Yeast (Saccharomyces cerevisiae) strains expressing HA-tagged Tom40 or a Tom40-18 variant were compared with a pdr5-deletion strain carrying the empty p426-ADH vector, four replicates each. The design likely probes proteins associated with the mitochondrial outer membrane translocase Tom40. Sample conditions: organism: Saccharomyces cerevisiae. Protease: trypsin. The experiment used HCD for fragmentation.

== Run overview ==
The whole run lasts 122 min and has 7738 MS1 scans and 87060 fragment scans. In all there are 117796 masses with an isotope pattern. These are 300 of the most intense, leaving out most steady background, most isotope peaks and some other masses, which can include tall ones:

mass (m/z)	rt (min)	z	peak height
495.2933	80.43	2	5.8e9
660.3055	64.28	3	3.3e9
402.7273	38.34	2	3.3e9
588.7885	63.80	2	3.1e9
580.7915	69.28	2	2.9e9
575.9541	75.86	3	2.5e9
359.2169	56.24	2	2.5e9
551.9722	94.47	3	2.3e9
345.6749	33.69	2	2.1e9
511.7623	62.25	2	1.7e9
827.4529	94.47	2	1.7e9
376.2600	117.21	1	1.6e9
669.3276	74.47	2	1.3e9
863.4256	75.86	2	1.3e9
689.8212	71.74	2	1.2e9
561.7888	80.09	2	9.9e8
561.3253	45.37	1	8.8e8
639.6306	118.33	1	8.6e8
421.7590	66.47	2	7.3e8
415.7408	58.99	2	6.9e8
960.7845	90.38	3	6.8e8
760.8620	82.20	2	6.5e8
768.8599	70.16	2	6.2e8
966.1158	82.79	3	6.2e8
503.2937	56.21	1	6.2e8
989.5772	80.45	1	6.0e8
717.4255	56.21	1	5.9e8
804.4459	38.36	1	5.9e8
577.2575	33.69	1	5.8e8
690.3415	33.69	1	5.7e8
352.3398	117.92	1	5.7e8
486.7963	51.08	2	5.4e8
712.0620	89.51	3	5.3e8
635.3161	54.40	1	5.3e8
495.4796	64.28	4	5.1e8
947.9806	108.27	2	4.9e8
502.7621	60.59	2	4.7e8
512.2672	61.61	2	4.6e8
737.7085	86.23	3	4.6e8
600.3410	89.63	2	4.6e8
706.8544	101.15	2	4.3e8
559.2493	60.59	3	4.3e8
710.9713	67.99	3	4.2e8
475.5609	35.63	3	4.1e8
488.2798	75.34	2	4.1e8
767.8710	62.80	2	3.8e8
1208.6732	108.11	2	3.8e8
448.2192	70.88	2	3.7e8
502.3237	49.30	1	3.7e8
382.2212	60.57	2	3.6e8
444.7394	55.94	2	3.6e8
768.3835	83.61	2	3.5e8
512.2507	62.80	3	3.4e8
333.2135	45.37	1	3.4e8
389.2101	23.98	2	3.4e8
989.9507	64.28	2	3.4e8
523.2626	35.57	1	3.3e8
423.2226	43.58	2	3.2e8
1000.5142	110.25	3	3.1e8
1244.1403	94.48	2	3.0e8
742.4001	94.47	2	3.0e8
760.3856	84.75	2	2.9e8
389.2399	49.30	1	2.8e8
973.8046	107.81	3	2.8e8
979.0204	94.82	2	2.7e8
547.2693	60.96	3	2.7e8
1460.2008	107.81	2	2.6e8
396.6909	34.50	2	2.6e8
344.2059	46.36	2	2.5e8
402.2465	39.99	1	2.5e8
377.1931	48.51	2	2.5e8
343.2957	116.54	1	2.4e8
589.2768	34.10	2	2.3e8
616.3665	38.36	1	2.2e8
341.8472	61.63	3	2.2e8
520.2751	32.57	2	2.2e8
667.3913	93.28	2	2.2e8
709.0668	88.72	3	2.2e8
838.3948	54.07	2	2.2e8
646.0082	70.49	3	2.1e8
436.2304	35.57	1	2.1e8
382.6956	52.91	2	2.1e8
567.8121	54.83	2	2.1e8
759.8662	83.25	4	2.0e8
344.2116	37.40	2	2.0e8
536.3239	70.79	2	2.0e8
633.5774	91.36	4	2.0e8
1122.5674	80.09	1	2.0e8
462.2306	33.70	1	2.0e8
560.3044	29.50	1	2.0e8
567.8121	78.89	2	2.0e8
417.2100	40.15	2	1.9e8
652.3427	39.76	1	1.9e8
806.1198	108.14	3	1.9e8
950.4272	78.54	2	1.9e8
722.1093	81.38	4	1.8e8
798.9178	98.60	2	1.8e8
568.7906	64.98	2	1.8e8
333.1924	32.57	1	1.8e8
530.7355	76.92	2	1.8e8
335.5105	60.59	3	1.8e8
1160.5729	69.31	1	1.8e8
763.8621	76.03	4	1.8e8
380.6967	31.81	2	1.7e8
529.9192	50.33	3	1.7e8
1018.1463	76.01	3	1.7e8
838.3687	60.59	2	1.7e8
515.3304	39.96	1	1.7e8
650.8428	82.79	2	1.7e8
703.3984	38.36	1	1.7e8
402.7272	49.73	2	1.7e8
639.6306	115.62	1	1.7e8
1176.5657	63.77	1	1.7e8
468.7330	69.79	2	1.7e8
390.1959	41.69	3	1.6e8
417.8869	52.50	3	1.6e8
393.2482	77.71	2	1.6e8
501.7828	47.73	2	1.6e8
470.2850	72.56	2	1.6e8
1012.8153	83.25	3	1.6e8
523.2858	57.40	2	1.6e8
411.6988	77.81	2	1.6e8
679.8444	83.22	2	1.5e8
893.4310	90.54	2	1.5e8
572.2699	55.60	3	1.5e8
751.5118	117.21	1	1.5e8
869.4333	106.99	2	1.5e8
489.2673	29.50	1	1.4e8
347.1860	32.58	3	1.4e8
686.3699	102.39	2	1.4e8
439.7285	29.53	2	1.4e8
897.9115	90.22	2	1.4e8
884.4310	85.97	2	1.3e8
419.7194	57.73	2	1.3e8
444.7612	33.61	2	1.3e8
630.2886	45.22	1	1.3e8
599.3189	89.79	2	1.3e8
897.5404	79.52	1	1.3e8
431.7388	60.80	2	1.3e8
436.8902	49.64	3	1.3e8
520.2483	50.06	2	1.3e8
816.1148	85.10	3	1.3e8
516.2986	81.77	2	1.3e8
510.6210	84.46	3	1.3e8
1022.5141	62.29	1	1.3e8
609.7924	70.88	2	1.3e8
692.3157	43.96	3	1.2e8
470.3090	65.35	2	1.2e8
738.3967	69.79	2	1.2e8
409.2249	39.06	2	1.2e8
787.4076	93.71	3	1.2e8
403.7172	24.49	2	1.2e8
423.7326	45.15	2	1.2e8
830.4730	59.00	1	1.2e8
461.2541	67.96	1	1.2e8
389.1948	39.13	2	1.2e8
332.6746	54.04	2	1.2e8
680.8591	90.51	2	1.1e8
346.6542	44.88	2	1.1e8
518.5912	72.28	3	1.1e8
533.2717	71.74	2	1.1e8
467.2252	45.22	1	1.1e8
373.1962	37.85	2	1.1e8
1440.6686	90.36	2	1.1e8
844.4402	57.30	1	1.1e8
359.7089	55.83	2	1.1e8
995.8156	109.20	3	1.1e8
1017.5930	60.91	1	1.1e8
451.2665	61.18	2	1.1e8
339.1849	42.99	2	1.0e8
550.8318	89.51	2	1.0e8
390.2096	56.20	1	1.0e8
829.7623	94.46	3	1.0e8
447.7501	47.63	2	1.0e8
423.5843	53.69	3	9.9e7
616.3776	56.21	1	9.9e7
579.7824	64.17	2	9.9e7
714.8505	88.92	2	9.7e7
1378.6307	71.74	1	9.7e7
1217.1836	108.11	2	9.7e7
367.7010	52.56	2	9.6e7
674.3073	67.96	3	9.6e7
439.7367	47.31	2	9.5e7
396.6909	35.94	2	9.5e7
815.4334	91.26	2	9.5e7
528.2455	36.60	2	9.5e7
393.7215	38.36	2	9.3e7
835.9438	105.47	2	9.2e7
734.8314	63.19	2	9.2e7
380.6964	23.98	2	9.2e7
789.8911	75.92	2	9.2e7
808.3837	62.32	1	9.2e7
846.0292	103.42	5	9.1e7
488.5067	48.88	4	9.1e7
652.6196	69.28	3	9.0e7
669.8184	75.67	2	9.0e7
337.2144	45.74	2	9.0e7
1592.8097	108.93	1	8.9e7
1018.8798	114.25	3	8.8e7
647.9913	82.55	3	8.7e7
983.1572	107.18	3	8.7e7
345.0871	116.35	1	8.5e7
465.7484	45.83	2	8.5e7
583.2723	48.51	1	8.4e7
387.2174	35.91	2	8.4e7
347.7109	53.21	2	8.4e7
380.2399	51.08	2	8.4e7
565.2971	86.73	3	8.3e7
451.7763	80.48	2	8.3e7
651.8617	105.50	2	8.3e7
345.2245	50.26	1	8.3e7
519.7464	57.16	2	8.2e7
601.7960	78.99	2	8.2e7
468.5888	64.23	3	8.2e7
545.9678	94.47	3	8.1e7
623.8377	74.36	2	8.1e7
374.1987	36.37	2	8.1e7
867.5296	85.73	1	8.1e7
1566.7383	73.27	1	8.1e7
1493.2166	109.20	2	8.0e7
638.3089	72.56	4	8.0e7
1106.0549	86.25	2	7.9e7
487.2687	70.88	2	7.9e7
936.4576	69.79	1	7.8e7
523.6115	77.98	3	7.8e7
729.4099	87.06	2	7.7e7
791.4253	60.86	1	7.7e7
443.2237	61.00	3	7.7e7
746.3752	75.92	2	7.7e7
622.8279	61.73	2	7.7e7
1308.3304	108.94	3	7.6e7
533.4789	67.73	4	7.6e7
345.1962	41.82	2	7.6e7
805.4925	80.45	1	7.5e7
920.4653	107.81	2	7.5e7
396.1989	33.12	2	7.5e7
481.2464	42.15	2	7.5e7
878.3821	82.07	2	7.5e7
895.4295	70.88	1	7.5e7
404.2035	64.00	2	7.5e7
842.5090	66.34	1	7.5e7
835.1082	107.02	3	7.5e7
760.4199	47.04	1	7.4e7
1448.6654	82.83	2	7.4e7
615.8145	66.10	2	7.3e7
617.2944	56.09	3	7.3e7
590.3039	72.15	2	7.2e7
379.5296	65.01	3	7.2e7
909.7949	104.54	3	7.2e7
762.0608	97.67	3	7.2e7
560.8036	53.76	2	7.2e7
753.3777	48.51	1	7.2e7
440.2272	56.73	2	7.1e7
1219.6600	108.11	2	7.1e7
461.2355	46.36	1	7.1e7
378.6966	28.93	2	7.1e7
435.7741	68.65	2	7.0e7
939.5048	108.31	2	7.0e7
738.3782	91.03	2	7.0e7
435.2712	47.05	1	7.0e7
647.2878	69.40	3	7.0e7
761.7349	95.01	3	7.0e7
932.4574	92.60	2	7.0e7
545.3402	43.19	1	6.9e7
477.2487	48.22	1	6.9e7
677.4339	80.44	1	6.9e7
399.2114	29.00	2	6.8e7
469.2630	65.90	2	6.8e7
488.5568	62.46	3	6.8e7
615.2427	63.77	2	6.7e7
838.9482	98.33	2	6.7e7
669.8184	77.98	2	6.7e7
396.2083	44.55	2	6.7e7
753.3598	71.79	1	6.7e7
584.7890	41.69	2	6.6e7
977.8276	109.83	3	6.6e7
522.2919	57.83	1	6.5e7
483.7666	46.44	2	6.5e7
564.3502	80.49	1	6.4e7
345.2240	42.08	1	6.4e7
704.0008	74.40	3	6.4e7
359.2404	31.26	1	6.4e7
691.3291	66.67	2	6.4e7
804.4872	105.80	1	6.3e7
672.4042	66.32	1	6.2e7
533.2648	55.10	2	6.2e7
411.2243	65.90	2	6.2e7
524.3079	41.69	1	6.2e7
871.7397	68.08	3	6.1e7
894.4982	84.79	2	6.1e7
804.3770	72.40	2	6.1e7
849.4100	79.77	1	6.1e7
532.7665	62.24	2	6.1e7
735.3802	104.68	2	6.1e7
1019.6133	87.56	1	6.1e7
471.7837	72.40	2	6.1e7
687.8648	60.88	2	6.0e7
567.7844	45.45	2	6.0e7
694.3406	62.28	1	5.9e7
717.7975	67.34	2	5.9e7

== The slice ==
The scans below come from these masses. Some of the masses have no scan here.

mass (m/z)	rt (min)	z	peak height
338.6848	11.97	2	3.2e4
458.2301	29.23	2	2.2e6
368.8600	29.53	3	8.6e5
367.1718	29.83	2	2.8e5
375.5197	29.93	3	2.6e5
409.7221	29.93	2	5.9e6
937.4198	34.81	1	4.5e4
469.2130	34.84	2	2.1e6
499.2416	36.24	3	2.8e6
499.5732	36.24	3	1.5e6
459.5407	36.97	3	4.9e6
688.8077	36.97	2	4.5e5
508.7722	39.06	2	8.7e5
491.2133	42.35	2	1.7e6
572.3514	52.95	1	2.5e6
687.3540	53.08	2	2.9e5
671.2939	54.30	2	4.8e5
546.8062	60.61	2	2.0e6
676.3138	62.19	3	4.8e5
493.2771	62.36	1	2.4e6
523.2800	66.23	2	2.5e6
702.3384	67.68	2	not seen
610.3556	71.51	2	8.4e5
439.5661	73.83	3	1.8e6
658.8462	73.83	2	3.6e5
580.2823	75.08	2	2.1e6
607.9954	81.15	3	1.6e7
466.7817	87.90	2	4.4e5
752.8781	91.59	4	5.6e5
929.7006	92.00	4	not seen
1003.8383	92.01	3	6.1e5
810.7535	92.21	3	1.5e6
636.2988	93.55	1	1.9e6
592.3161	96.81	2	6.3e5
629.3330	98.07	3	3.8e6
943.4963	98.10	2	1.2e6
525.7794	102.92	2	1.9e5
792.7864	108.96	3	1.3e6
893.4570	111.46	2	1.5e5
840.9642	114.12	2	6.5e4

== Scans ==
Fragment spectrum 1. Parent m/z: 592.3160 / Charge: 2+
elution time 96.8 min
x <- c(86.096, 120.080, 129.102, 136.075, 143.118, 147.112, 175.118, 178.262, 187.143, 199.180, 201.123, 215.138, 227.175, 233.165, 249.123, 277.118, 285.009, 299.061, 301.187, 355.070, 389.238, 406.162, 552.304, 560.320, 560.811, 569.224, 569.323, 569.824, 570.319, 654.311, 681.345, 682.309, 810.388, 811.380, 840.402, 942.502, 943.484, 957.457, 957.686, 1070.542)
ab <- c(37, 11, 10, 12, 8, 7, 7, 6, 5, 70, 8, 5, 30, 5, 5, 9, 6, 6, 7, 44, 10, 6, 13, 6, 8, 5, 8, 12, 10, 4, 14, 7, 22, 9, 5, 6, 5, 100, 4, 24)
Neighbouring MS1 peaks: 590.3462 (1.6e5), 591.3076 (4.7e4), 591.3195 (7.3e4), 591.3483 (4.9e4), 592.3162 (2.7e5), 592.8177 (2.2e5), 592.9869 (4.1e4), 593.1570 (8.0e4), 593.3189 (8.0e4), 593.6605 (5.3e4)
Annotated peaks:
- 147.11: y1
- 389.24: y3
- 552.30: y4
- 681.35: y5
- 810.39: y6
- 957.46: y7
- 1070.54: y8
- 227.18: b2
- 129.10: y1-18
- 199.18: a2
- 249.12: int FE-28
- 277.12: int FE
- 406.16: int FEE
- 569.22: int FEEY
- 86.10: imm(L/I)
- 120.08: imm(F)
- 136.08: imm(Y)
Proposed sequence: ILFEEYLEK
Posterior probability: 0.99
Competing matches: none

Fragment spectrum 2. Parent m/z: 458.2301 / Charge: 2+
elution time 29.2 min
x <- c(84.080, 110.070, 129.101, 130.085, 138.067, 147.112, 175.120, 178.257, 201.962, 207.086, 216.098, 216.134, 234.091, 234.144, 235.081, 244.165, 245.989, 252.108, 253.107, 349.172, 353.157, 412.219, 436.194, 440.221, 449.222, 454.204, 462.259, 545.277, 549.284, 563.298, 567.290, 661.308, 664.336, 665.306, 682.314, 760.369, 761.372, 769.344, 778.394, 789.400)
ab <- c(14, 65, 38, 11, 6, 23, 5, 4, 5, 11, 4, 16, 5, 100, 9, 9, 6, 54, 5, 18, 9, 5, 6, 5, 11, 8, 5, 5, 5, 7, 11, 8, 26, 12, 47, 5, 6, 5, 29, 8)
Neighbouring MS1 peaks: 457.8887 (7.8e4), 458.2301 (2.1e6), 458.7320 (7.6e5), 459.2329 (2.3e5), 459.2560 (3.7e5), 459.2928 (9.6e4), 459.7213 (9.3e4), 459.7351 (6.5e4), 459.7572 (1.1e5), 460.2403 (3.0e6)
Annotated peaks:
- 147.11: y1
- 234.14: y2
- 349.17: y3
- 462.26: y4
- 563.30: y5
- 778.39: y7
- 252.11: b2
- 353.16: b3
- 454.20: b4
- 567.29: b5
- 682.31: b6
- 769.34: b7
- 129.10: y1-18
- 130.09: y1-17
- 216.13: y2-18
- 761.37: y7-17
- 235.08: b2-17
- 436.19: b4-18
- 549.28: b5-18
- 449.22: parent-18^2
- 216.10: int NT
- 84.08: imm(K-17)
- 110.07: imm(H)
Proposed sequence: HNTTIDSK
Posterior probability: 0.99
Competing matches: none

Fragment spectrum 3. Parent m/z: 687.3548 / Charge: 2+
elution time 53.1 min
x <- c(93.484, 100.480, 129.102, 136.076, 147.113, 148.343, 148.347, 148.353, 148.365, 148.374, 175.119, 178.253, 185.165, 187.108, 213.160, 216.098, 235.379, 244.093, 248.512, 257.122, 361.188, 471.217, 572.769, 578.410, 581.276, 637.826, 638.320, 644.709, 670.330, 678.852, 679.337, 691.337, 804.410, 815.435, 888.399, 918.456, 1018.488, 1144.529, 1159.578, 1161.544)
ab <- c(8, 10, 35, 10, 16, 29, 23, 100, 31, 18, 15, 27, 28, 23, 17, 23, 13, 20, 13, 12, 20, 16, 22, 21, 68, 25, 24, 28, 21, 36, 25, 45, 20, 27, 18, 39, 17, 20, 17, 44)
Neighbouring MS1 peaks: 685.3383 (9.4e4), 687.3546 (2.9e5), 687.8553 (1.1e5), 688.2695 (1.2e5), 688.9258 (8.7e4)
Annotated peaks:
- 175.12: y1
- 361.19: y3
- 691.34: y6
- 804.41: y7
- 918.46: y8
- 1161.54: y10
- 581.28: y10^2
- 637.83: y11^2
- 213.16: b2
- 1144.53: y10-17
- 572.77: y10-17^2
- 185.17: a2
- 678.85: parent-17^2
- 471.22: int LNEN
Proposed sequence: VLNENLSKDEGR
Posterior probability: 0.99
Competing matches: none

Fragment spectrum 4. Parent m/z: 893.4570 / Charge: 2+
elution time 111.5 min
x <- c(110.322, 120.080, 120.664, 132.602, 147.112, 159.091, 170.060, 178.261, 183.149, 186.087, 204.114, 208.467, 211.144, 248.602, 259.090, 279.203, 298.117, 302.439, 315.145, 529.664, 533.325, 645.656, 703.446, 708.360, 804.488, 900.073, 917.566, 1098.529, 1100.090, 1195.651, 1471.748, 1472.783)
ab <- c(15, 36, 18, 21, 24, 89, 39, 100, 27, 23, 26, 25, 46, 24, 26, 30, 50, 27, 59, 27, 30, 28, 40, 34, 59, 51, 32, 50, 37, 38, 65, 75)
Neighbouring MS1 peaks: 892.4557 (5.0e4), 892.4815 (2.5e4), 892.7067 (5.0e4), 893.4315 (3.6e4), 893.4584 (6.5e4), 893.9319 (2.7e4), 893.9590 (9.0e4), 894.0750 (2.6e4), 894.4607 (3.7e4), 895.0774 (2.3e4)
Annotated peaks:
- 147.11: y1
- 533.33: y5
- 703.45: y7
- 804.49: y8
- 917.57: y9
- 1195.65: y11
- 1471.75: y13
- 315.15: b2
- 298.12: b2-17
- 120.08: imm(F)
- 159.09: imm(W)
Proposed sequence: WQFEDYLTGLLSSVK
Posterior probability: 0.99
Competing matches: none

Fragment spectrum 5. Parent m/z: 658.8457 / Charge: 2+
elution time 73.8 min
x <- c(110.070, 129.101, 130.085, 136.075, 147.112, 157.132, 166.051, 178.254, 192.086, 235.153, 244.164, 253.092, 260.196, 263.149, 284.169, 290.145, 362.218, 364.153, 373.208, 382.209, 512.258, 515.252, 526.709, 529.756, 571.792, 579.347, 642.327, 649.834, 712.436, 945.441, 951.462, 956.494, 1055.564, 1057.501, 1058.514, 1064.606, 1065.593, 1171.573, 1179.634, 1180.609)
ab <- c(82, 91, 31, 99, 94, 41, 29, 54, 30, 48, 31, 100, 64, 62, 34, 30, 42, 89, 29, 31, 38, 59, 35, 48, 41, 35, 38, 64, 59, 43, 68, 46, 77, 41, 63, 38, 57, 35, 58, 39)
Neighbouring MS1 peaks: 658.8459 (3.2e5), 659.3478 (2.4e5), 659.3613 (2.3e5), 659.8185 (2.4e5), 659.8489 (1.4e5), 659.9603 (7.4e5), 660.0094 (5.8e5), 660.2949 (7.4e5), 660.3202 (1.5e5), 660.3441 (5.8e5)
Annotated peaks:
- 147.11: y1
- 260.20: y2
- 579.35: y5
- 1064.61: y9
- 1179.63: y10
- 253.09: b2
- 1057.50: b9
- 129.10: y1-18
- 130.09: y1-17
- 649.83: parent-18^2
- 110.07: imm(H)
Proposed sequence: HDDEKLTAFLK
Posterior probability: 0.99
Competing matches: none

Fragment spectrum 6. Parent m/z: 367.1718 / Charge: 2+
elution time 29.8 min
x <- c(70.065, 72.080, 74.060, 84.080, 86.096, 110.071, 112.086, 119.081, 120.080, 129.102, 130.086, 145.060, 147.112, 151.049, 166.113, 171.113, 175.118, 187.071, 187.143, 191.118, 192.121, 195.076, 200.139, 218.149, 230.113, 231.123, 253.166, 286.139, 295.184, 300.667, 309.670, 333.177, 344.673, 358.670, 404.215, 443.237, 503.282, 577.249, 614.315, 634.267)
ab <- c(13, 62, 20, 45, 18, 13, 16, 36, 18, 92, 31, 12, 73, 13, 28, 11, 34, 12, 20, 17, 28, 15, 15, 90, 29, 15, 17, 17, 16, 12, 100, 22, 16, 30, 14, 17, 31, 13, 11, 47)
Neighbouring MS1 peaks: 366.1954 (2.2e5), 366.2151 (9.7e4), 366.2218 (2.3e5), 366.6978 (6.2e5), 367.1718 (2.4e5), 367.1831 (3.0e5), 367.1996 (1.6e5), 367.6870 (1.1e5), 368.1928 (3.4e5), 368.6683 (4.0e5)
Annotated peaks:
- 147.11: y1
- 218.15: y2
- 333.18: y3
- 577.25: y5
- 634.27: y6
- 286.14: b3
- 130.09: y1-17
- 200.14: y2-18
- 129.10: a2
- 72.08: imm(V)
- 84.08: imm(K-17)
Proposed sequence: VGEDDAK
Posterior probability: 0.99
Competing matches: none

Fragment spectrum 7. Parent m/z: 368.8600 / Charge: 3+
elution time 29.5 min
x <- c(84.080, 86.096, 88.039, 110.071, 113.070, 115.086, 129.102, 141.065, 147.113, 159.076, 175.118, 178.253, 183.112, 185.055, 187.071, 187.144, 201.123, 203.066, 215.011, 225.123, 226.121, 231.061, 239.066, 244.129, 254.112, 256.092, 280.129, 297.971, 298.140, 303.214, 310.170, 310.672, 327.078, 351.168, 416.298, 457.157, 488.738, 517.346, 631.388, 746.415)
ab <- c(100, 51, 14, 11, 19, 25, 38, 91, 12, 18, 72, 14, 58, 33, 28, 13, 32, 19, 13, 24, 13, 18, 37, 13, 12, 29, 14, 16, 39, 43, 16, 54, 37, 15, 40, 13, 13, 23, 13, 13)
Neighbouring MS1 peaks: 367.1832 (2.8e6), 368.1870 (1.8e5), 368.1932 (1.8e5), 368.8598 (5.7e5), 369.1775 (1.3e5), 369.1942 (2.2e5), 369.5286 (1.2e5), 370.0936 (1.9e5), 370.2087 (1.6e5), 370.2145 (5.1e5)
Annotated peaks:
- 175.12: y1
- 303.21: y2
- 416.30: y3
- 517.35: y4
- 631.39: y5
- 746.42: y6
- 488.74: y8^2
- 244.13: b2
- 226.12: b2-18
- 457.16: b4-17
- 84.08: imm(K-17)
- 86.10: imm(L/I)
- 88.04: imm(D)
Proposed sequence: KDDDNTLKR
Posterior probability: 0.99
Competing matches: none

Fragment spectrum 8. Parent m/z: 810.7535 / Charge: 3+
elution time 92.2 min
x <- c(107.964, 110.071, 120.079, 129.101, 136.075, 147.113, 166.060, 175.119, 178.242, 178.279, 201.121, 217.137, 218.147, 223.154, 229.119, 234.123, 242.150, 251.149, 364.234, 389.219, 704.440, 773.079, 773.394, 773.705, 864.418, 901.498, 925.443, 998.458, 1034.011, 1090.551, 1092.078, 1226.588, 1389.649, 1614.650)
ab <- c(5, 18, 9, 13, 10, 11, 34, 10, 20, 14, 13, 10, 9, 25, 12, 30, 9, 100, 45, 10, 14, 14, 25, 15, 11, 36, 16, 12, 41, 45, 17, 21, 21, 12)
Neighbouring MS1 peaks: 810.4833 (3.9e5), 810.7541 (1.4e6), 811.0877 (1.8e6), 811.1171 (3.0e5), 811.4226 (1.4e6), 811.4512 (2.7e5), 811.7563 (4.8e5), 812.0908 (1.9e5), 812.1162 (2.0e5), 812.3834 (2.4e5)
Annotated peaks:
- 147.11: y1
- 218.15: y2
- 1226.59: y10
- 1389.65: y11
- 1034.01: y18^2
- 1090.55: y19^2
- 251.15: b2
- 364.23: b3
- 704.44: b7
- 129.10: y1-18
- 201.12: y2-17
- 864.42: y7-17
- 223.15: a2
- 242.15: int IAG
- 110.07: imm(H)
- 136.08: imm(Y)
Proposed sequence: IHIAGLVISHYTDEYSHYLAK
Posterior probability: 0.90
Competing matches: none

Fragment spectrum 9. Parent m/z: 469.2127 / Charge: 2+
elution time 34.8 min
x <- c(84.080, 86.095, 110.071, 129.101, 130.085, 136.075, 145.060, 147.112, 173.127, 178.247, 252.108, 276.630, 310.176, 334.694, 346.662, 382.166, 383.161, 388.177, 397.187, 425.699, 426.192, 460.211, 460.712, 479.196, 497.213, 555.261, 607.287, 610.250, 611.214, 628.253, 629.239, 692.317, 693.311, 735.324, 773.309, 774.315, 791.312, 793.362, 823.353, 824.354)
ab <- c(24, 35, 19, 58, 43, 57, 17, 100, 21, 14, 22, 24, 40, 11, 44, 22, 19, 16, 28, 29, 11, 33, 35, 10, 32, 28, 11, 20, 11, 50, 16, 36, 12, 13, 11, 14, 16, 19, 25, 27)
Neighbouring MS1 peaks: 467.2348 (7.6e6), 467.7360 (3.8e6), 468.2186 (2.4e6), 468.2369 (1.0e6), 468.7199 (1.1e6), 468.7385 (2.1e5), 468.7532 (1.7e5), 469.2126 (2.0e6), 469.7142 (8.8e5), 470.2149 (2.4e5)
Annotated peaks:
- 147.11: y1
- 310.18: y2
- 555.26: y4
- 692.32: y5
- 346.66: y5^2
- 793.36: y6
- 397.19: y6^2
- 425.70: y7^2
- 145.06: b2
- 383.16: b4
- 497.21: b5
- 628.25: b6
- 791.31: b7
- 129.10: y1-18
- 130.09: y1-17
- 388.18: y6-18^2
- 479.20: b5-18
- 610.25: b6-18
- 611.21: b6-17
- 773.31: b7-18
- 460.21: parent-18^2
- 252.11: int HN
- 84.08: imm(K-17)
- 110.07: imm(H)
- 136.08: imm(Y)
- 460.71: parent-18^2 iso1
Proposed sequence: SGTHNMYK
Posterior probability: 0.99
Competing matches: none

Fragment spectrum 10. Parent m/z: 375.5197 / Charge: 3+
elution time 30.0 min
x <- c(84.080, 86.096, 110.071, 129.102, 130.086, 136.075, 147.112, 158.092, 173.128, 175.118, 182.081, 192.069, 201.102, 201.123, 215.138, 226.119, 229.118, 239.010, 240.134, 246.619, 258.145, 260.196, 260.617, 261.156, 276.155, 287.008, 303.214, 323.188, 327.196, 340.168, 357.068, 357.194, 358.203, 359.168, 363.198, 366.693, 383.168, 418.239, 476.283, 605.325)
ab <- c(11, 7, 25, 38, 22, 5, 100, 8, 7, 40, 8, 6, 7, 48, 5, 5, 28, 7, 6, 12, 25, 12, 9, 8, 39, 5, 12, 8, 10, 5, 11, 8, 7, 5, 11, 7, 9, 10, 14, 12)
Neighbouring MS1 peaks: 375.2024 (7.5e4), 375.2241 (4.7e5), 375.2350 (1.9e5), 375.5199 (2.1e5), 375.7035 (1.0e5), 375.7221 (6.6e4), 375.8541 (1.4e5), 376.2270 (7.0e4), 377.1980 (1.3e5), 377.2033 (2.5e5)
Annotated peaks:
- 175.12: y1
- 363.20: y3
- 476.28: y4
- 605.33: y5
- 383.17: b4
- 260.62: b5^2
- 158.09: y1-17
- 86.10: imm(L/I)
- 110.07: imm(H)
Proposed sequence: HSTGHELSTR
Posterior probability: 0.99
Competing matches: none

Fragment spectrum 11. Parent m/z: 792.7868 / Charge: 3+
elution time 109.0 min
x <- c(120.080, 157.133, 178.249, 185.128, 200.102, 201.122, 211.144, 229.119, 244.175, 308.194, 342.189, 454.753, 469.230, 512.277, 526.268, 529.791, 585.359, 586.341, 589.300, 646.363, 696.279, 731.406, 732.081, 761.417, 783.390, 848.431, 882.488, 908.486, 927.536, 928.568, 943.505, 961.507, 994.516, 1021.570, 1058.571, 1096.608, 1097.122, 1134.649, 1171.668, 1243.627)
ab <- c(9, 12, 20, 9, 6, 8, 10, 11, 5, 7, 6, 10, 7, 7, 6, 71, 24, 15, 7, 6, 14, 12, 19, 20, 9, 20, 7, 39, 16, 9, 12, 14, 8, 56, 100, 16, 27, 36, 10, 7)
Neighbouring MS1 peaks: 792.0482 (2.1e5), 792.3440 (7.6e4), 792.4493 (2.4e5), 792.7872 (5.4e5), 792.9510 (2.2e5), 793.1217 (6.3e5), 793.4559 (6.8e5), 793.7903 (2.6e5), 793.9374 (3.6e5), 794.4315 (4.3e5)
Annotated peaks:
- 848.43: y7
- 961.51: y8
- 1058.57: y9
- 529.79: y9^2
- 1171.67: y10
- 586.34: y10^2
- 1096.61: y19^2
- 731.41: y19^3
- 185.13: b2
- 943.51: y8-18
- 927.54: b9-18
- 157.13: a2
- 201.12: int LD-28
- 211.14: int IP
- 229.12: int LD
- 308.19: int IPP
- 469.23: int PLEE
- 120.08: imm(F)
Proposed sequence: AIPPLPQLDFLLPLEEIKSDK
Posterior probability: 0.90
Competing matches: none

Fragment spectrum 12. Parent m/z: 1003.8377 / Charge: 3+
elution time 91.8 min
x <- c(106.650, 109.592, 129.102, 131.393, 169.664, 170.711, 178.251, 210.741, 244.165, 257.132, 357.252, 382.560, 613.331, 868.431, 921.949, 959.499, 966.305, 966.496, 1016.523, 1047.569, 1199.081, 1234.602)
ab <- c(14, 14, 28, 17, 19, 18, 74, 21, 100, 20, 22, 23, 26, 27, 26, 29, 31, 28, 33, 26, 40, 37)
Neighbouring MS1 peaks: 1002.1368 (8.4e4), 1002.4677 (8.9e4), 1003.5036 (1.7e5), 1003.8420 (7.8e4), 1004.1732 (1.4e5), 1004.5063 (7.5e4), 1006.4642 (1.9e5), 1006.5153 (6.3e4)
Annotated peaks:
- 244.17: y2
- 357.25: y3
- 1047.57: y10
- 613.33: b6
- 129.10: y1-18
- 921.95: b17-18^2
Proposed sequence: ADLNKAFSMNPAFQTSHTFSIGSQALPK via the M+1 peak
Posterior probability: 0.35
Competing matches: ADLNKAFSMNPAFQ[+0.9840]TSHTFSIGSQALPK 0.15; ADLNKAFSMN[+0.9840]PAFQTSHTFSIGSQALPK 0.05
Either deamidation, or the instrument picked a heavier isotope.

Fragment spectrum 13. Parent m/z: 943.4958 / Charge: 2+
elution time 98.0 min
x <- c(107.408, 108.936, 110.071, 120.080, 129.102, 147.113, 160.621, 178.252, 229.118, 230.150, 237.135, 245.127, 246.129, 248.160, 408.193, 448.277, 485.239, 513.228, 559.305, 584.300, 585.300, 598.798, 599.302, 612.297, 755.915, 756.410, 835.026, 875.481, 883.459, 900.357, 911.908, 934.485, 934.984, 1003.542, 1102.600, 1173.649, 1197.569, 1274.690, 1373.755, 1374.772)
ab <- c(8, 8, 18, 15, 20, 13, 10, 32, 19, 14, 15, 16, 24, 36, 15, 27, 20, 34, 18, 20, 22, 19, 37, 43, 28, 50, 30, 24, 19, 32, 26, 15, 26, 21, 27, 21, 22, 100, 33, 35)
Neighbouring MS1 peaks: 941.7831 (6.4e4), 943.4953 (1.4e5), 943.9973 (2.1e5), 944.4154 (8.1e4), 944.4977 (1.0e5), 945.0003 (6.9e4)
Annotated peaks:
- 147.11: y1
- 248.16: y2
- 448.28: y4
- 875.48: y8
- 1003.54: y9
- 1102.60: y10
- 1173.65: y11
- 1274.69: y12
- 1373.76: y13
- 755.92: y14^2
- 245.13: b2
- 513.23: b4
- 612.30: b5
- 883.46: b8
- 598.80: b11^2
- 129.10: y1-18
- 230.15: y2-18
- 559.31: y5-18
- 584.30: a5
- 934.49: parent-18^2
- 934.98: parent-17^2
- 237.14: int HV
- 110.07: imm(H)
- 120.08: imm(F)
- 756.41: y14^2 iso1
Proposed sequence: FPMHVTAVQNAIESITK
Posterior probability: 0.99
Competing matches: none

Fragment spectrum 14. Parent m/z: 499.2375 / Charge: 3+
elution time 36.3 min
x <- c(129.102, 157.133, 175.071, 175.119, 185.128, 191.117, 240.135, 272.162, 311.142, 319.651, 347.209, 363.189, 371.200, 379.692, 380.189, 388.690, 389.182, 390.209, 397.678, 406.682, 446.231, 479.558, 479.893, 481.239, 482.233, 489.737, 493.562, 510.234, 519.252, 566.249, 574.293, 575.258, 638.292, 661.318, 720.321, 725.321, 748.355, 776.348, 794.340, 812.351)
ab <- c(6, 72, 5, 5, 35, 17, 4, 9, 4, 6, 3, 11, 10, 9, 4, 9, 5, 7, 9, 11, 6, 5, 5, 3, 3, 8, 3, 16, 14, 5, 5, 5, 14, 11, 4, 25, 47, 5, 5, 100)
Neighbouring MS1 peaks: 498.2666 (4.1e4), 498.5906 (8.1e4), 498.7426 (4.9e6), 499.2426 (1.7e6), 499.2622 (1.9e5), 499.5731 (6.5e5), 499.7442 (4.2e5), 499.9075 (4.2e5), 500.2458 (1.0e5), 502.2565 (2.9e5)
Annotated peaks:
- 175.12: y1
- 519.25: y4
- 748.36: b8
- 493.56: parent-17^3
Proposed sequence: SLSTSSNATAGDTQR
Posterior probability: 0.60
Competing matches: none

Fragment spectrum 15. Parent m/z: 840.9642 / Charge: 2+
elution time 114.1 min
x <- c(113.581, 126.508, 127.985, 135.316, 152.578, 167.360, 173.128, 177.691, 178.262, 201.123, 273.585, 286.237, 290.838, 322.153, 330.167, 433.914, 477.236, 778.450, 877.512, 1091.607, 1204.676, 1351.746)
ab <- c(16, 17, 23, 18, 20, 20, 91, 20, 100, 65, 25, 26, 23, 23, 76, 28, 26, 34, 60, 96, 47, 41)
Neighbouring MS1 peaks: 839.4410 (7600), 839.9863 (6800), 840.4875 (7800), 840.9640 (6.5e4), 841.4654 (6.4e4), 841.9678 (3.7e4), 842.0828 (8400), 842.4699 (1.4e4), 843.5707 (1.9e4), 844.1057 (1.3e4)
Annotated peaks:
- 778.45: y7
- 877.51: y8
- 1091.61: y10
- 1204.68: y11
- 1351.75: y12
- 201.12: b2
- 330.17: b3
- 477.24: b4
- 173.13: a2
Proposed sequence: SLEFIDVVNSLLGFK
Posterior probability: 0.90
Competing matches: none

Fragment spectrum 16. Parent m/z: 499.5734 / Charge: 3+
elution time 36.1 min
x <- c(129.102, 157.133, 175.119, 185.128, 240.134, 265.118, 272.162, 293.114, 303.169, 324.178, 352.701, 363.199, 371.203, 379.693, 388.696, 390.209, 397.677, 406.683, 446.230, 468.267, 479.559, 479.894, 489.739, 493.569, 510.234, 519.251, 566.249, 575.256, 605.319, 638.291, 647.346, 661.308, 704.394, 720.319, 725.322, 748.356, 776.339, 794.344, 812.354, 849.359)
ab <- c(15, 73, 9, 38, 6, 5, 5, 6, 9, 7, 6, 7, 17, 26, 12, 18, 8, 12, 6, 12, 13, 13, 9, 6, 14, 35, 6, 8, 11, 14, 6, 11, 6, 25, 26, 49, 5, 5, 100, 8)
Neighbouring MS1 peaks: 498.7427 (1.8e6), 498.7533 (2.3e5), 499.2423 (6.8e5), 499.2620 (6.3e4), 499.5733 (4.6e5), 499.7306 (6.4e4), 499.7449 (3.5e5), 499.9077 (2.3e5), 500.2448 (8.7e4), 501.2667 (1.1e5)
Annotated peaks:
- 175.12: y1
- 519.25: y4
- 748.36: b8
- 493.57: parent-17^3
Proposed sequence: SLSTSSNATAGDTQR via the M+1 peak
Posterior probability: 0.50
Competing matches: none

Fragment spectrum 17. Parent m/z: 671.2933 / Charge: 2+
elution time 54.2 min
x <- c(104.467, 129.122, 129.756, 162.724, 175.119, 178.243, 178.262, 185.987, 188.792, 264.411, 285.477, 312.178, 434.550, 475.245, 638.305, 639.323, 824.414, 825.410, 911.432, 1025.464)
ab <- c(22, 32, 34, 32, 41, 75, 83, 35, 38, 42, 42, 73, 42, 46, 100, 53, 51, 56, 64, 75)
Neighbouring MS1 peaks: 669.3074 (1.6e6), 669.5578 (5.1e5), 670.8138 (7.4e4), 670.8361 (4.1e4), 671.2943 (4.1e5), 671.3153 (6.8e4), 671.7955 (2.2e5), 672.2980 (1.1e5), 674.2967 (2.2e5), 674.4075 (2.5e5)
Annotated peaks:
- 175.12: y1
- 312.18: y2
- 475.25: y3
- 638.31: y4
- 824.41: y6
- 911.43: y7
- 1025.46: y8
Proposed sequence: DSNNSSVYYHR
Posterior probability: 0.99
Competing matches: none

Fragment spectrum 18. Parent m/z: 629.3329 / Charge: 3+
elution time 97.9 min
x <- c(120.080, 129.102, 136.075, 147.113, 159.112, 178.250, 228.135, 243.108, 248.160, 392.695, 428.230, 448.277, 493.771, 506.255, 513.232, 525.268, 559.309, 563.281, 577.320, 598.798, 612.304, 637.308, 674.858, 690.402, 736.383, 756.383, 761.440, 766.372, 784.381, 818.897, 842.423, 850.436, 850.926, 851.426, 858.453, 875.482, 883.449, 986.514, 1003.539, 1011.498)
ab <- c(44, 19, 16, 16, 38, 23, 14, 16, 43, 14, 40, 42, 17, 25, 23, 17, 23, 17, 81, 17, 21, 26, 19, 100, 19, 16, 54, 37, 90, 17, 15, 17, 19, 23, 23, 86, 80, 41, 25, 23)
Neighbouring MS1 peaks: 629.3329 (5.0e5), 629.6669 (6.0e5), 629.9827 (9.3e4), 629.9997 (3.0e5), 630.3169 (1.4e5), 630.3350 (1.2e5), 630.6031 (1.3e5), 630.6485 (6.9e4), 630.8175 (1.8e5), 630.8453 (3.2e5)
The same neutral mass as scan 13, at another charge and at about the same time. Shared peaks include that scan's b4, b8, b11^2, y1, y2, y4, y8 and y9.
Annotated peaks:
- 147.11: y1
- 248.16: y2
- 448.28: y4
- 577.32: y5
- 690.40: y6
- 761.44: y7
- 875.48: y8
- 1003.54: y9
- 513.23: b4
- 784.38: b7
- 392.70: b7^2
- 883.45: b8
- 1011.50: b9
- 506.26: b9^2
- 563.28: b10^2
- 598.80: b11^2
- 129.10: y1-18
- 559.31: y5-18
- 858.45: y8-17
- 986.51: y9-17
- 766.37: b7-18
- 756.38: a7
- 228.14: int VQ
- 243.11: int QN
- 637.31: int PMHVTA
- 120.08: imm(F)
Proposed sequence: FPMHVTAVQNAIESITK
Posterior probability: 0.99
Competing matches: none

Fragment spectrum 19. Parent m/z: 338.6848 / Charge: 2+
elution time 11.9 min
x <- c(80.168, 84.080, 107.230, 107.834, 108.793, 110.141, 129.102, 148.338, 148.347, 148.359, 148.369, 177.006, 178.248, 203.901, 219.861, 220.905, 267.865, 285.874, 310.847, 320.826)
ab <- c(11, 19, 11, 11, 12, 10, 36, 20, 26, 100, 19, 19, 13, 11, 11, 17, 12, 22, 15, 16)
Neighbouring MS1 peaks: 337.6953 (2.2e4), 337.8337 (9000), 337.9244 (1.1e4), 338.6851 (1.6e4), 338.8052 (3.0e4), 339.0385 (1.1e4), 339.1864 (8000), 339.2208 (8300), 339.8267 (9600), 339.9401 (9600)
Annotated peaks:
- 129.10: y1-18
- 84.08: imm(K-17)
Proposed sequence: KTGDGAK
Posterior probability: 0.50
Competing matches: none

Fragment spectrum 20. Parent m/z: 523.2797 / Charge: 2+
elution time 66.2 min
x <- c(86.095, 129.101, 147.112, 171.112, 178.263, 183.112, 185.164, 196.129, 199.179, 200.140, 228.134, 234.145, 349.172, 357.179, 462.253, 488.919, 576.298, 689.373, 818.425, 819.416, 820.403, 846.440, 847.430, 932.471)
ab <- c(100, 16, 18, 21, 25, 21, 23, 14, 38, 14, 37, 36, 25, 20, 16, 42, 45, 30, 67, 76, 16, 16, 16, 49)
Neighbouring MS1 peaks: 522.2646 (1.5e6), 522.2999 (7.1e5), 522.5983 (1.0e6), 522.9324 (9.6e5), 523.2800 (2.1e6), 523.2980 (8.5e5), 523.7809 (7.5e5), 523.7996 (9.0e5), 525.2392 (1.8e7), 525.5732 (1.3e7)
Annotated peaks:
- 147.11: y1
- 234.15: y2
- 349.17: y3
- 462.25: y4
- 576.30: y5
- 689.37: y6
- 818.43: y7
- 932.47: y8
- 228.13: b2
- 357.18: b3
- 129.10: y1-18
- 200.14: a2
- 86.10: imm(L/I)
Proposed sequence: LNELNIDSK
Posterior probability: 0.99
Competing matches: none

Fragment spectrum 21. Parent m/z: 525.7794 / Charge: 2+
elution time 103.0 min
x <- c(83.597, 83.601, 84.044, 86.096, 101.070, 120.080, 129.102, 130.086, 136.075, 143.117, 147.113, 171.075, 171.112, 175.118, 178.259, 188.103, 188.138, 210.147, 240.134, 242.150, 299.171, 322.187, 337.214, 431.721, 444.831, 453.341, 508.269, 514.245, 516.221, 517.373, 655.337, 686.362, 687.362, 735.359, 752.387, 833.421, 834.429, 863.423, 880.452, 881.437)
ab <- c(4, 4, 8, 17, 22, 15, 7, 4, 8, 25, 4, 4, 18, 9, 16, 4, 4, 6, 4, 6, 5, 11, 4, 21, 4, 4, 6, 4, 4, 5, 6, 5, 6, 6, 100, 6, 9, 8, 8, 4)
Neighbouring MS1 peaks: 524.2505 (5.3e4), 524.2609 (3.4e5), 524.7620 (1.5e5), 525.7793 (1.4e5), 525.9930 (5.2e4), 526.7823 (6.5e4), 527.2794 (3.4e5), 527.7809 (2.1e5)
Annotated peaks:
- 175.12: y1
- 322.19: y2
- 508.27: y3
- 655.34: y4
- 752.39: y5
- 880.45: y6
- 171.11: b2
- 299.17: b3
- 735.36: y5-17
- 863.42: y6-17
- 143.12: a2
- 242.15: int LQ
- 84.04: imm(Q-17)
- 86.10: imm(L/I)
- 101.07: imm(Q)
- 120.08: imm(F)
Proposed sequence: GLQPFWFR
Posterior probability: 0.99
Competing matches: none

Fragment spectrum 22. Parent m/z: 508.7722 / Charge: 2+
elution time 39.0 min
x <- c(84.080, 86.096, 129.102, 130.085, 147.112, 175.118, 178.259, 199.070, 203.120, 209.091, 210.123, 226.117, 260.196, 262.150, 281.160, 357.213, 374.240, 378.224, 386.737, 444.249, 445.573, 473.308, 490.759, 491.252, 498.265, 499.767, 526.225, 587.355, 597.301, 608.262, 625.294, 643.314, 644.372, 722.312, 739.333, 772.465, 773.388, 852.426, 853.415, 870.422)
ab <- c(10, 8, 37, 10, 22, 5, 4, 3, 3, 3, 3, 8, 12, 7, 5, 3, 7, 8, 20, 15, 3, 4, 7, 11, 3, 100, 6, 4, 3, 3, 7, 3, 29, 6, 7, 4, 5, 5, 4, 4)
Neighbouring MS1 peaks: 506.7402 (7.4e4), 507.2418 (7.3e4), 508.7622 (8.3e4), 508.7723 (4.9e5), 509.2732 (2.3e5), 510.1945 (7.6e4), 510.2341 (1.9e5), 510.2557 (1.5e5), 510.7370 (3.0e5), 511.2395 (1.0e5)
Annotated peaks:
- 147.11: y1
- 260.20: y2
- 374.24: y3
- 473.31: y4
- 587.36: y5
- 644.37: y6
- 772.47: y7
- 386.74: y7^2
- 444.25: y8^2
- 870.42: b8
- 129.10: y1-18
- 130.09: y1-17
- 357.21: y3-17
- 378.22: y7-17^2
- 526.23: b5-18
- 625.29: b6-18
- 739.33: b7-18
- 852.43: b8-18
- 499.77: parent-18^2
- 84.08: imm(K-17)
- 86.10: imm(L/I)
Proposed sequence: EDKGNVNLK
Posterior probability: 0.99
Competing matches: none

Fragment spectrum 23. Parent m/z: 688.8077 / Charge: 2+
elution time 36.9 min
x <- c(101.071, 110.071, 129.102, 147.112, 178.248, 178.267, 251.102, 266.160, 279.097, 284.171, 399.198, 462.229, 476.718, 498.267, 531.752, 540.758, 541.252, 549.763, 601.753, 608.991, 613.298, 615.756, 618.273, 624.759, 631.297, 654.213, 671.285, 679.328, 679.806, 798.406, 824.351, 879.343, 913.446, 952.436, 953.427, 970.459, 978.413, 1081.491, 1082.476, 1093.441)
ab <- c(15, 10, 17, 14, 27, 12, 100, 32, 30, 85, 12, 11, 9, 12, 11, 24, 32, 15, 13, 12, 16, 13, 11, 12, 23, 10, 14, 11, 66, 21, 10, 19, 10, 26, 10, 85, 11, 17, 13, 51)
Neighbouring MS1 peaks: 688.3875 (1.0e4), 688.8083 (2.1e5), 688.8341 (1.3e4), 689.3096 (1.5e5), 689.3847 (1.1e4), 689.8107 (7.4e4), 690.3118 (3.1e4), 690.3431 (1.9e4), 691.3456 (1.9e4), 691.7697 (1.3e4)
Annotated peaks:
- 147.11: y1
- 284.17: y2
- 399.20: y3
- 498.27: y4
- 613.30: y5
- 798.41: y7
- 913.45: y8
- 970.46: y9
- 549.76: y10^2
- 631.30: y11^2
- 279.10: b2
- 879.34: b8
- 978.41: b9
- 1093.44: b10
- 615.76: b11^2
- 129.10: y1-18
- 266.16: y2-18
- 952.44: y9-18
- 953.43: y9-17
- 1081.49: y10-17
- 540.76: y10-18^2
- 541.25: y10-17^2
- 251.10: a2
- 679.81: parent-18^2
- 101.07: imm(Q)
- 110.07: imm(H)
Proposed sequence: DYQGDGKDVDHK
Posterior probability: 0.99
Competing matches: none

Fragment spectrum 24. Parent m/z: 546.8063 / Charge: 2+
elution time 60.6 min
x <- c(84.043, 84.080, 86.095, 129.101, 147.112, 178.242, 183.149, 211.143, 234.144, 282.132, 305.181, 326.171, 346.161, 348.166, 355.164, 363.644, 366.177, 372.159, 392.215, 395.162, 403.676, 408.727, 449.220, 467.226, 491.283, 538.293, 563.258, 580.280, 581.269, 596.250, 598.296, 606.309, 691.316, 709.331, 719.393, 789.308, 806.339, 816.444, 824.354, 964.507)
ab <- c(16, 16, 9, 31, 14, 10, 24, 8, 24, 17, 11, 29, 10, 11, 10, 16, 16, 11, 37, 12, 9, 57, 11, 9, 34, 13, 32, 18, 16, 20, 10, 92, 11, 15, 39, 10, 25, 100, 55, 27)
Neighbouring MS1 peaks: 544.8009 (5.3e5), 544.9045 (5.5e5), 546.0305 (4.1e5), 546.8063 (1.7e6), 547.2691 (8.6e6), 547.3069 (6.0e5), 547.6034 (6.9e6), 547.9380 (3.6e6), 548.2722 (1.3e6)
Annotated peaks:
- 147.11: y1
- 964.51: y9
- 129.10: y1-18
- 538.29: parent-17^2
- 84.08: imm(K-17)
- 86.10: imm(L/I)
Proposed sequence: KFADIGNTVK
Posterior probability: 0.60
Competing matches: none

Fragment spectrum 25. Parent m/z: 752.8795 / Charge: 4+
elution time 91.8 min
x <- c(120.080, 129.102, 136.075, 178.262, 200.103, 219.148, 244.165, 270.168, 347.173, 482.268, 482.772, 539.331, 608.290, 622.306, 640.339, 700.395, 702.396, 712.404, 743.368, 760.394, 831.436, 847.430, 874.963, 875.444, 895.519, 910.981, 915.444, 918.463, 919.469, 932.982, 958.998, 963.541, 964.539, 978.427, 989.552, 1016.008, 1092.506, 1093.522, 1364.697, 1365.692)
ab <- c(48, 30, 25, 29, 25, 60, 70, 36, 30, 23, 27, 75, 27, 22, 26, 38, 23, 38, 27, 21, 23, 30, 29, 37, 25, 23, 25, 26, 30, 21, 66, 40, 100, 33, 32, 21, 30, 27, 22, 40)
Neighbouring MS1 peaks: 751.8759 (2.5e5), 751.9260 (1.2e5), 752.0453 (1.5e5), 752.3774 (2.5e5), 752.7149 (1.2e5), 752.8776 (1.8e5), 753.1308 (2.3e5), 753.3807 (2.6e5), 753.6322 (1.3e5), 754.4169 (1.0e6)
Annotated peaks:
- 244.17: y2
- 700.40: y7
- 874.96: y16^2
- 959.00: y18^2
- 1016.01: y19^2
- 760.39: b7
- 847.43: b8
- 1092.51: b10
- 129.10: y1-18
- 270.17: y5-17^2
- 743.37: b7-17
- 120.08: imm(F)
Proposed sequence: ADLNKAFSMNPAFQTSHTFSIGSQALPK
Posterior probability: 0.90
Competing matches: none

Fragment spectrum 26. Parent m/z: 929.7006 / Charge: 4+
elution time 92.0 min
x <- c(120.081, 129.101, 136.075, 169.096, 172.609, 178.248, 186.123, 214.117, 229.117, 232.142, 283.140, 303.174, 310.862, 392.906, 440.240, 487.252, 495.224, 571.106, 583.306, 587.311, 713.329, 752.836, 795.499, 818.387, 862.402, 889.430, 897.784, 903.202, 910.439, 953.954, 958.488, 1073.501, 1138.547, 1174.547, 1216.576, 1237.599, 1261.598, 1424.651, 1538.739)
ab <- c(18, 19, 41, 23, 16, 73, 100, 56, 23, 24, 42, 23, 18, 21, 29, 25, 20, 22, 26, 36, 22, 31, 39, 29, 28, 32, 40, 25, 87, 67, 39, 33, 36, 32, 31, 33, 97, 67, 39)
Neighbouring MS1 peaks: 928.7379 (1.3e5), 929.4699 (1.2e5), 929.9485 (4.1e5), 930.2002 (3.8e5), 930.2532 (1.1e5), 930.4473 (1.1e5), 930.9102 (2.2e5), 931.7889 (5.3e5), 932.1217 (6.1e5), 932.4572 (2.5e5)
Annotated peaks:
- 232.14: y2
- 303.17: y3
- 440.24: y4
- 587.31: y5
- 958.49: y9
- 1073.50: y10
- 1174.55: y11
- 1261.60: y12
- 1424.65: y13
- 910.44: y17^2
- 953.95: y18^2
- 214.12: b2
- 1138.55: b32^3
- 889.43: b9-17
- 186.12: a2
- 229.12: int ID
- 283.14: int PGQ
- 120.08: imm(F)
- 136.08: imm(Y)
Proposed sequence: NVNIDGVHGPVNTESYISPGQLYSTDSGNLFHAGR
Posterior probability: 0.90
Competing matches: none

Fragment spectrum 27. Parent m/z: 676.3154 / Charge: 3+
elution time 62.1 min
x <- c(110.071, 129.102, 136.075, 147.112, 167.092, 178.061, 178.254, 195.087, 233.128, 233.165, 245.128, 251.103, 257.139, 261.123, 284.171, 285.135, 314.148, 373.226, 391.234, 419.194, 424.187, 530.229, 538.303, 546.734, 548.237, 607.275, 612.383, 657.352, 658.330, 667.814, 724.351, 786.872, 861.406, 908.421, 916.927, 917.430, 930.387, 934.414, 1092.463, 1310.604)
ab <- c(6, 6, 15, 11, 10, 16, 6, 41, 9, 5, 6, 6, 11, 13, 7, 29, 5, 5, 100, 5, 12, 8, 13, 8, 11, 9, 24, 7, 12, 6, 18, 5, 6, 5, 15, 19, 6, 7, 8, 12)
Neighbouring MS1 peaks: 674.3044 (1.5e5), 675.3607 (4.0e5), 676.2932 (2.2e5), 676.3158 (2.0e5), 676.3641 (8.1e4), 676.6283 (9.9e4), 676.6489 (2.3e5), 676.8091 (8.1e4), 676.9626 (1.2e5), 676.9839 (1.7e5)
Annotated peaks:
- 147.11: y1
- 314.15: y5^2
- 724.35: y6
- 861.41: y7
- 1310.60: y11
- 786.87: y13^2
- 916.93: y15^2
- 195.09: b2
- 129.10: y1-18
- 908.42: y15-17^2
- 167.09: a2
- 424.19: int PYY
- 110.07: imm(H)
- 136.08: imm(Y)
- 917.43: y15^2 iso1
Proposed sequence: GHPYYVGTQYHPEYTSK
Posterior probability: 0.90
Competing matches: none

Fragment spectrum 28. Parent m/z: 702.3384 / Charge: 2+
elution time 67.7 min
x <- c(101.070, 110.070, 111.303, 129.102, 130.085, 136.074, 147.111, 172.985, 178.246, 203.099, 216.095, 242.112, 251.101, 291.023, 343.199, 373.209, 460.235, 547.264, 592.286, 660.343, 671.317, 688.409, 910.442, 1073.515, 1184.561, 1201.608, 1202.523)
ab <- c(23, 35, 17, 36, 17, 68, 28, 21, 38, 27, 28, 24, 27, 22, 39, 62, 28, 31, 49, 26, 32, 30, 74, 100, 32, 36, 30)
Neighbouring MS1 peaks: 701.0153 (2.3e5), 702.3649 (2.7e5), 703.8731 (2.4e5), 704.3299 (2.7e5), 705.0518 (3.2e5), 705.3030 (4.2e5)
Annotated peaks:
- 147.11: y1
- 373.21: y3
- 460.24: y4
- 547.26: y5
- 660.34: y6
- 910.44: y8
- 1073.52: y9
- 203.10: b2
- 129.10: y1-18
- 130.09: y1-17
- 1184.56: y10-17
- 592.29: y10-18^2
- 251.10: int YS
- 101.07: imm(Q)
- 136.07: imm(Y)
Proposed sequence: TTQYSYLSSPEK
Posterior probability: 0.99
Competing matches: none

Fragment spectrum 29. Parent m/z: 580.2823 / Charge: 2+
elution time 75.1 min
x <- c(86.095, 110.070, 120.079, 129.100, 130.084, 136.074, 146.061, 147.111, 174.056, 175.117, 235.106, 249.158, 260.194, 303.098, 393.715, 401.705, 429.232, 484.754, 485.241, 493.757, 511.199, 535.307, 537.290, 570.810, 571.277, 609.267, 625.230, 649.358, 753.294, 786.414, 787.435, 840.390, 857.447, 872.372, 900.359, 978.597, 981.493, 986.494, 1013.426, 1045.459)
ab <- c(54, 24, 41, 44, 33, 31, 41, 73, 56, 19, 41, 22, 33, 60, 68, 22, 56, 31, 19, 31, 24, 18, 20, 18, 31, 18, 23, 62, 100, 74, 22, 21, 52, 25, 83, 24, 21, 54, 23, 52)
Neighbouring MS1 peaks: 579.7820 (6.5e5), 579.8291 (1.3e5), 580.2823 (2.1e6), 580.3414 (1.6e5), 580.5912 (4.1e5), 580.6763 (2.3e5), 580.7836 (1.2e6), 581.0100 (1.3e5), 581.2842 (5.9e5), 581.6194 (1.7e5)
Annotated peaks:
- 147.11: y1
- 260.19: y2
- 535.31: y4
- 649.36: y5
- 786.41: y6
- 393.72: y6^2
- 857.45: y7
- 429.23: y7^2
- 986.49: y8
- 493.76: y8^2
- 174.06: b1
- 303.10: b2
- 511.20: b4
- 625.23: b5
- 753.29: b6
- 900.36: b7
- 1013.43: b8
- 129.10: y1-18
- 130.08: y1-17
- 484.75: y8-18^2
- 485.24: y8-17^2
- 146.06: a1
- 571.28: parent-18^2
- 86.10: imm(L/I)
- 110.07: imm(H)
- 120.08: imm(F)
Proposed sequence: [+42.0106]-MEAHNQFLK
Posterior probability: 0.99
Competing matches: none

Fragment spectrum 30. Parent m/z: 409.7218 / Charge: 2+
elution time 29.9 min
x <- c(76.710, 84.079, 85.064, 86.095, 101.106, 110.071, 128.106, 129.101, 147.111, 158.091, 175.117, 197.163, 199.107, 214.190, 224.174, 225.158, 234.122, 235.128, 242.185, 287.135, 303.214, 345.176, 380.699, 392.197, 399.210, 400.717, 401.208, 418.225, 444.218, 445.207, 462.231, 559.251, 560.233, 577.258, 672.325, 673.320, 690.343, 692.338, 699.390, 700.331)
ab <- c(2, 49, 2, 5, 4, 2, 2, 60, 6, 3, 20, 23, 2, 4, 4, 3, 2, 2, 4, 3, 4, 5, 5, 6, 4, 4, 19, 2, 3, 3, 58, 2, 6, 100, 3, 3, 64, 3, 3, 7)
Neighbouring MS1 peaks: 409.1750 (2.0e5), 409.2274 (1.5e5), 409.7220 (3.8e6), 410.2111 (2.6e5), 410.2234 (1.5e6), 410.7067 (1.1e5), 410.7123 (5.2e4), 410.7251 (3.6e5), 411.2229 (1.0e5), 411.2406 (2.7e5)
Annotated peaks:
- 175.12: y1
- 462.23: y4
- 577.26: y5
- 690.34: y6
- 242.19: b2
- 158.09: y1-17
- 287.14: y2-17
- 444.22: y4-18
- 445.21: y4-17
- 559.25: y5-18
- 560.23: y5-17
- 672.33: y6-18
- 673.32: y6-17
- 224.17: b2-18
- 225.16: b2-17
- 199.11: b4-17^2
- 101.11: a1
- 214.19: a2
- 400.72: parent-18^2
- 401.21: parent-17^2
- 84.08: imm(K-17)
- 86.10: imm(L/I)
Proposed sequence: KIDGTER
Posterior probability: 0.99
Competing matches: none

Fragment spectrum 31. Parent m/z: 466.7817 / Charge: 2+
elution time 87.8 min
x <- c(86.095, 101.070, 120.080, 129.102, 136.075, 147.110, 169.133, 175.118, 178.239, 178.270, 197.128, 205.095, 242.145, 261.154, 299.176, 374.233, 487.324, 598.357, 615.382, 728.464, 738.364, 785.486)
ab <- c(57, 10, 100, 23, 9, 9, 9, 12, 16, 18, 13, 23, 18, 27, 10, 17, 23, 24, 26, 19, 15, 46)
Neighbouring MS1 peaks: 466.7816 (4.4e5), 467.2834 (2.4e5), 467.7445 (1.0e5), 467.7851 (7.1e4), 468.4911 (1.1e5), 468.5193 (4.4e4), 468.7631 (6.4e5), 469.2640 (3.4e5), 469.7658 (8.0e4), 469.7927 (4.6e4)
Annotated peaks:
- 147.11: y1
- 261.15: y2
- 374.23: y3
- 487.32: y4
- 615.38: y5
- 728.46: y6
- 785.49: y7
- 205.10: b2
- 129.10: y1-18
- 598.36: y5-17
- 86.10: imm(L/I)
- 101.07: imm(Q)
- 120.08: imm(F)
Proposed sequence: FGIQLLNK
Posterior probability: 0.99
Competing matches: none

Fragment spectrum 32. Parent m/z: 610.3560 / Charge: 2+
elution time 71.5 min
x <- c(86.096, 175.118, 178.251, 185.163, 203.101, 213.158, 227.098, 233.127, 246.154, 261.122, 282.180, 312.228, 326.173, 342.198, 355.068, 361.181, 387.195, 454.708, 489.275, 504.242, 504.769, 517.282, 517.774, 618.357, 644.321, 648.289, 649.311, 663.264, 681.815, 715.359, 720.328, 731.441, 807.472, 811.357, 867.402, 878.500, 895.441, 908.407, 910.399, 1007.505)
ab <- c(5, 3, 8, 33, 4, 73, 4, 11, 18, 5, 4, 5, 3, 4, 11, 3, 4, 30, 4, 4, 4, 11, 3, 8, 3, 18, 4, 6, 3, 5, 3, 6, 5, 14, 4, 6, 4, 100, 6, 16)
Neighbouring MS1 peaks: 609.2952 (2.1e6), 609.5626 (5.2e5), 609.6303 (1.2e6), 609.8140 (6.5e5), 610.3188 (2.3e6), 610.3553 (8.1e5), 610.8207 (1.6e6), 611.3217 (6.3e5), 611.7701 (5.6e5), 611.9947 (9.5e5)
Annotated peaks:
- 175.12: y1
- 731.44: y6
- 878.50: y7
- 213.16: b2
- 342.20: b3
- 489.28: b4
- 185.16: a2
- 86.10: imm(L/I)
Proposed sequence: VLEFQTLTLR
Posterior probability: 0.50
Competing matches: none

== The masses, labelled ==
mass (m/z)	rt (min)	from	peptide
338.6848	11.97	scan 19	KTGDGAK (only a guess)
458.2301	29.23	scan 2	HNTTIDSK
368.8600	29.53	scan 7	KDDDNTLKR
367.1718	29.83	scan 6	VGEDDAK
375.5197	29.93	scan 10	HSTGHELSTR
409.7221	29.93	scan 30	KIDGTER
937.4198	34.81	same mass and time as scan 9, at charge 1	SGTHNMYK
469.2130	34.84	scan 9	SGTHNMYK
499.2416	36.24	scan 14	SLSTSSNATAGDTQR (uncertain)
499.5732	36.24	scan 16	SLSTSSNATAGDTQR via the M+1 peak (uncertain)
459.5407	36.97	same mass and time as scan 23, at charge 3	DYQGDGKDVDHK
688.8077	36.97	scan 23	DYQGDGKDVDHK
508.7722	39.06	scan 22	EDKGNVNLK
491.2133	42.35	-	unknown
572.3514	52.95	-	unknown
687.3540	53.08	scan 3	VLNENLSKDEGR
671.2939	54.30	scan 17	DSNNSSVYYHR
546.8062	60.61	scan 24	KFADIGNTVK (uncertain)
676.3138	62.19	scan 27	GHPYYVGTQYHPEYTSK
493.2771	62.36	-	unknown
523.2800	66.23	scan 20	LNELNIDSK
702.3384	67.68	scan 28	TTQYSYLSSPEK
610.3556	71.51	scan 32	VLEFQTLTLR (only a guess)
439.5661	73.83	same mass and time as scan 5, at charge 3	HDDEKLTAFLK
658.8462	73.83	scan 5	HDDEKLTAFLK
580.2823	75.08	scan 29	[+42.0106]-MEAHNQFLK
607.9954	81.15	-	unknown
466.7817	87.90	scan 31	FGIQLLNK
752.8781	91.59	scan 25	ADLNKAFSMNPAFQTSHTFSIGSQALPK
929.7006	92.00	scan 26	NVNIDGVHGPVNTESYISPGQLYSTDSGNLFHAGR
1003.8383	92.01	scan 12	ADLNKAFSMNPAFQTSHTFSIGSQALPK via the M+1 peak (only a guess)
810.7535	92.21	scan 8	IHIAGLVISHYTDEYSHYLAK
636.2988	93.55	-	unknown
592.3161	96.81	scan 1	ILFEEYLEK
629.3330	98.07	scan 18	FPMHVTAVQNAIESITK
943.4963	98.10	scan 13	FPMHVTAVQNAIESITK
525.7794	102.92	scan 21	GLQPFWFR
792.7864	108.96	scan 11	AIPPLPQLDFLLPLEEIKSDK
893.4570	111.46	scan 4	WQFEDYLTGLLSSVK
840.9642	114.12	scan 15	SLEFIDVVNSLLGFK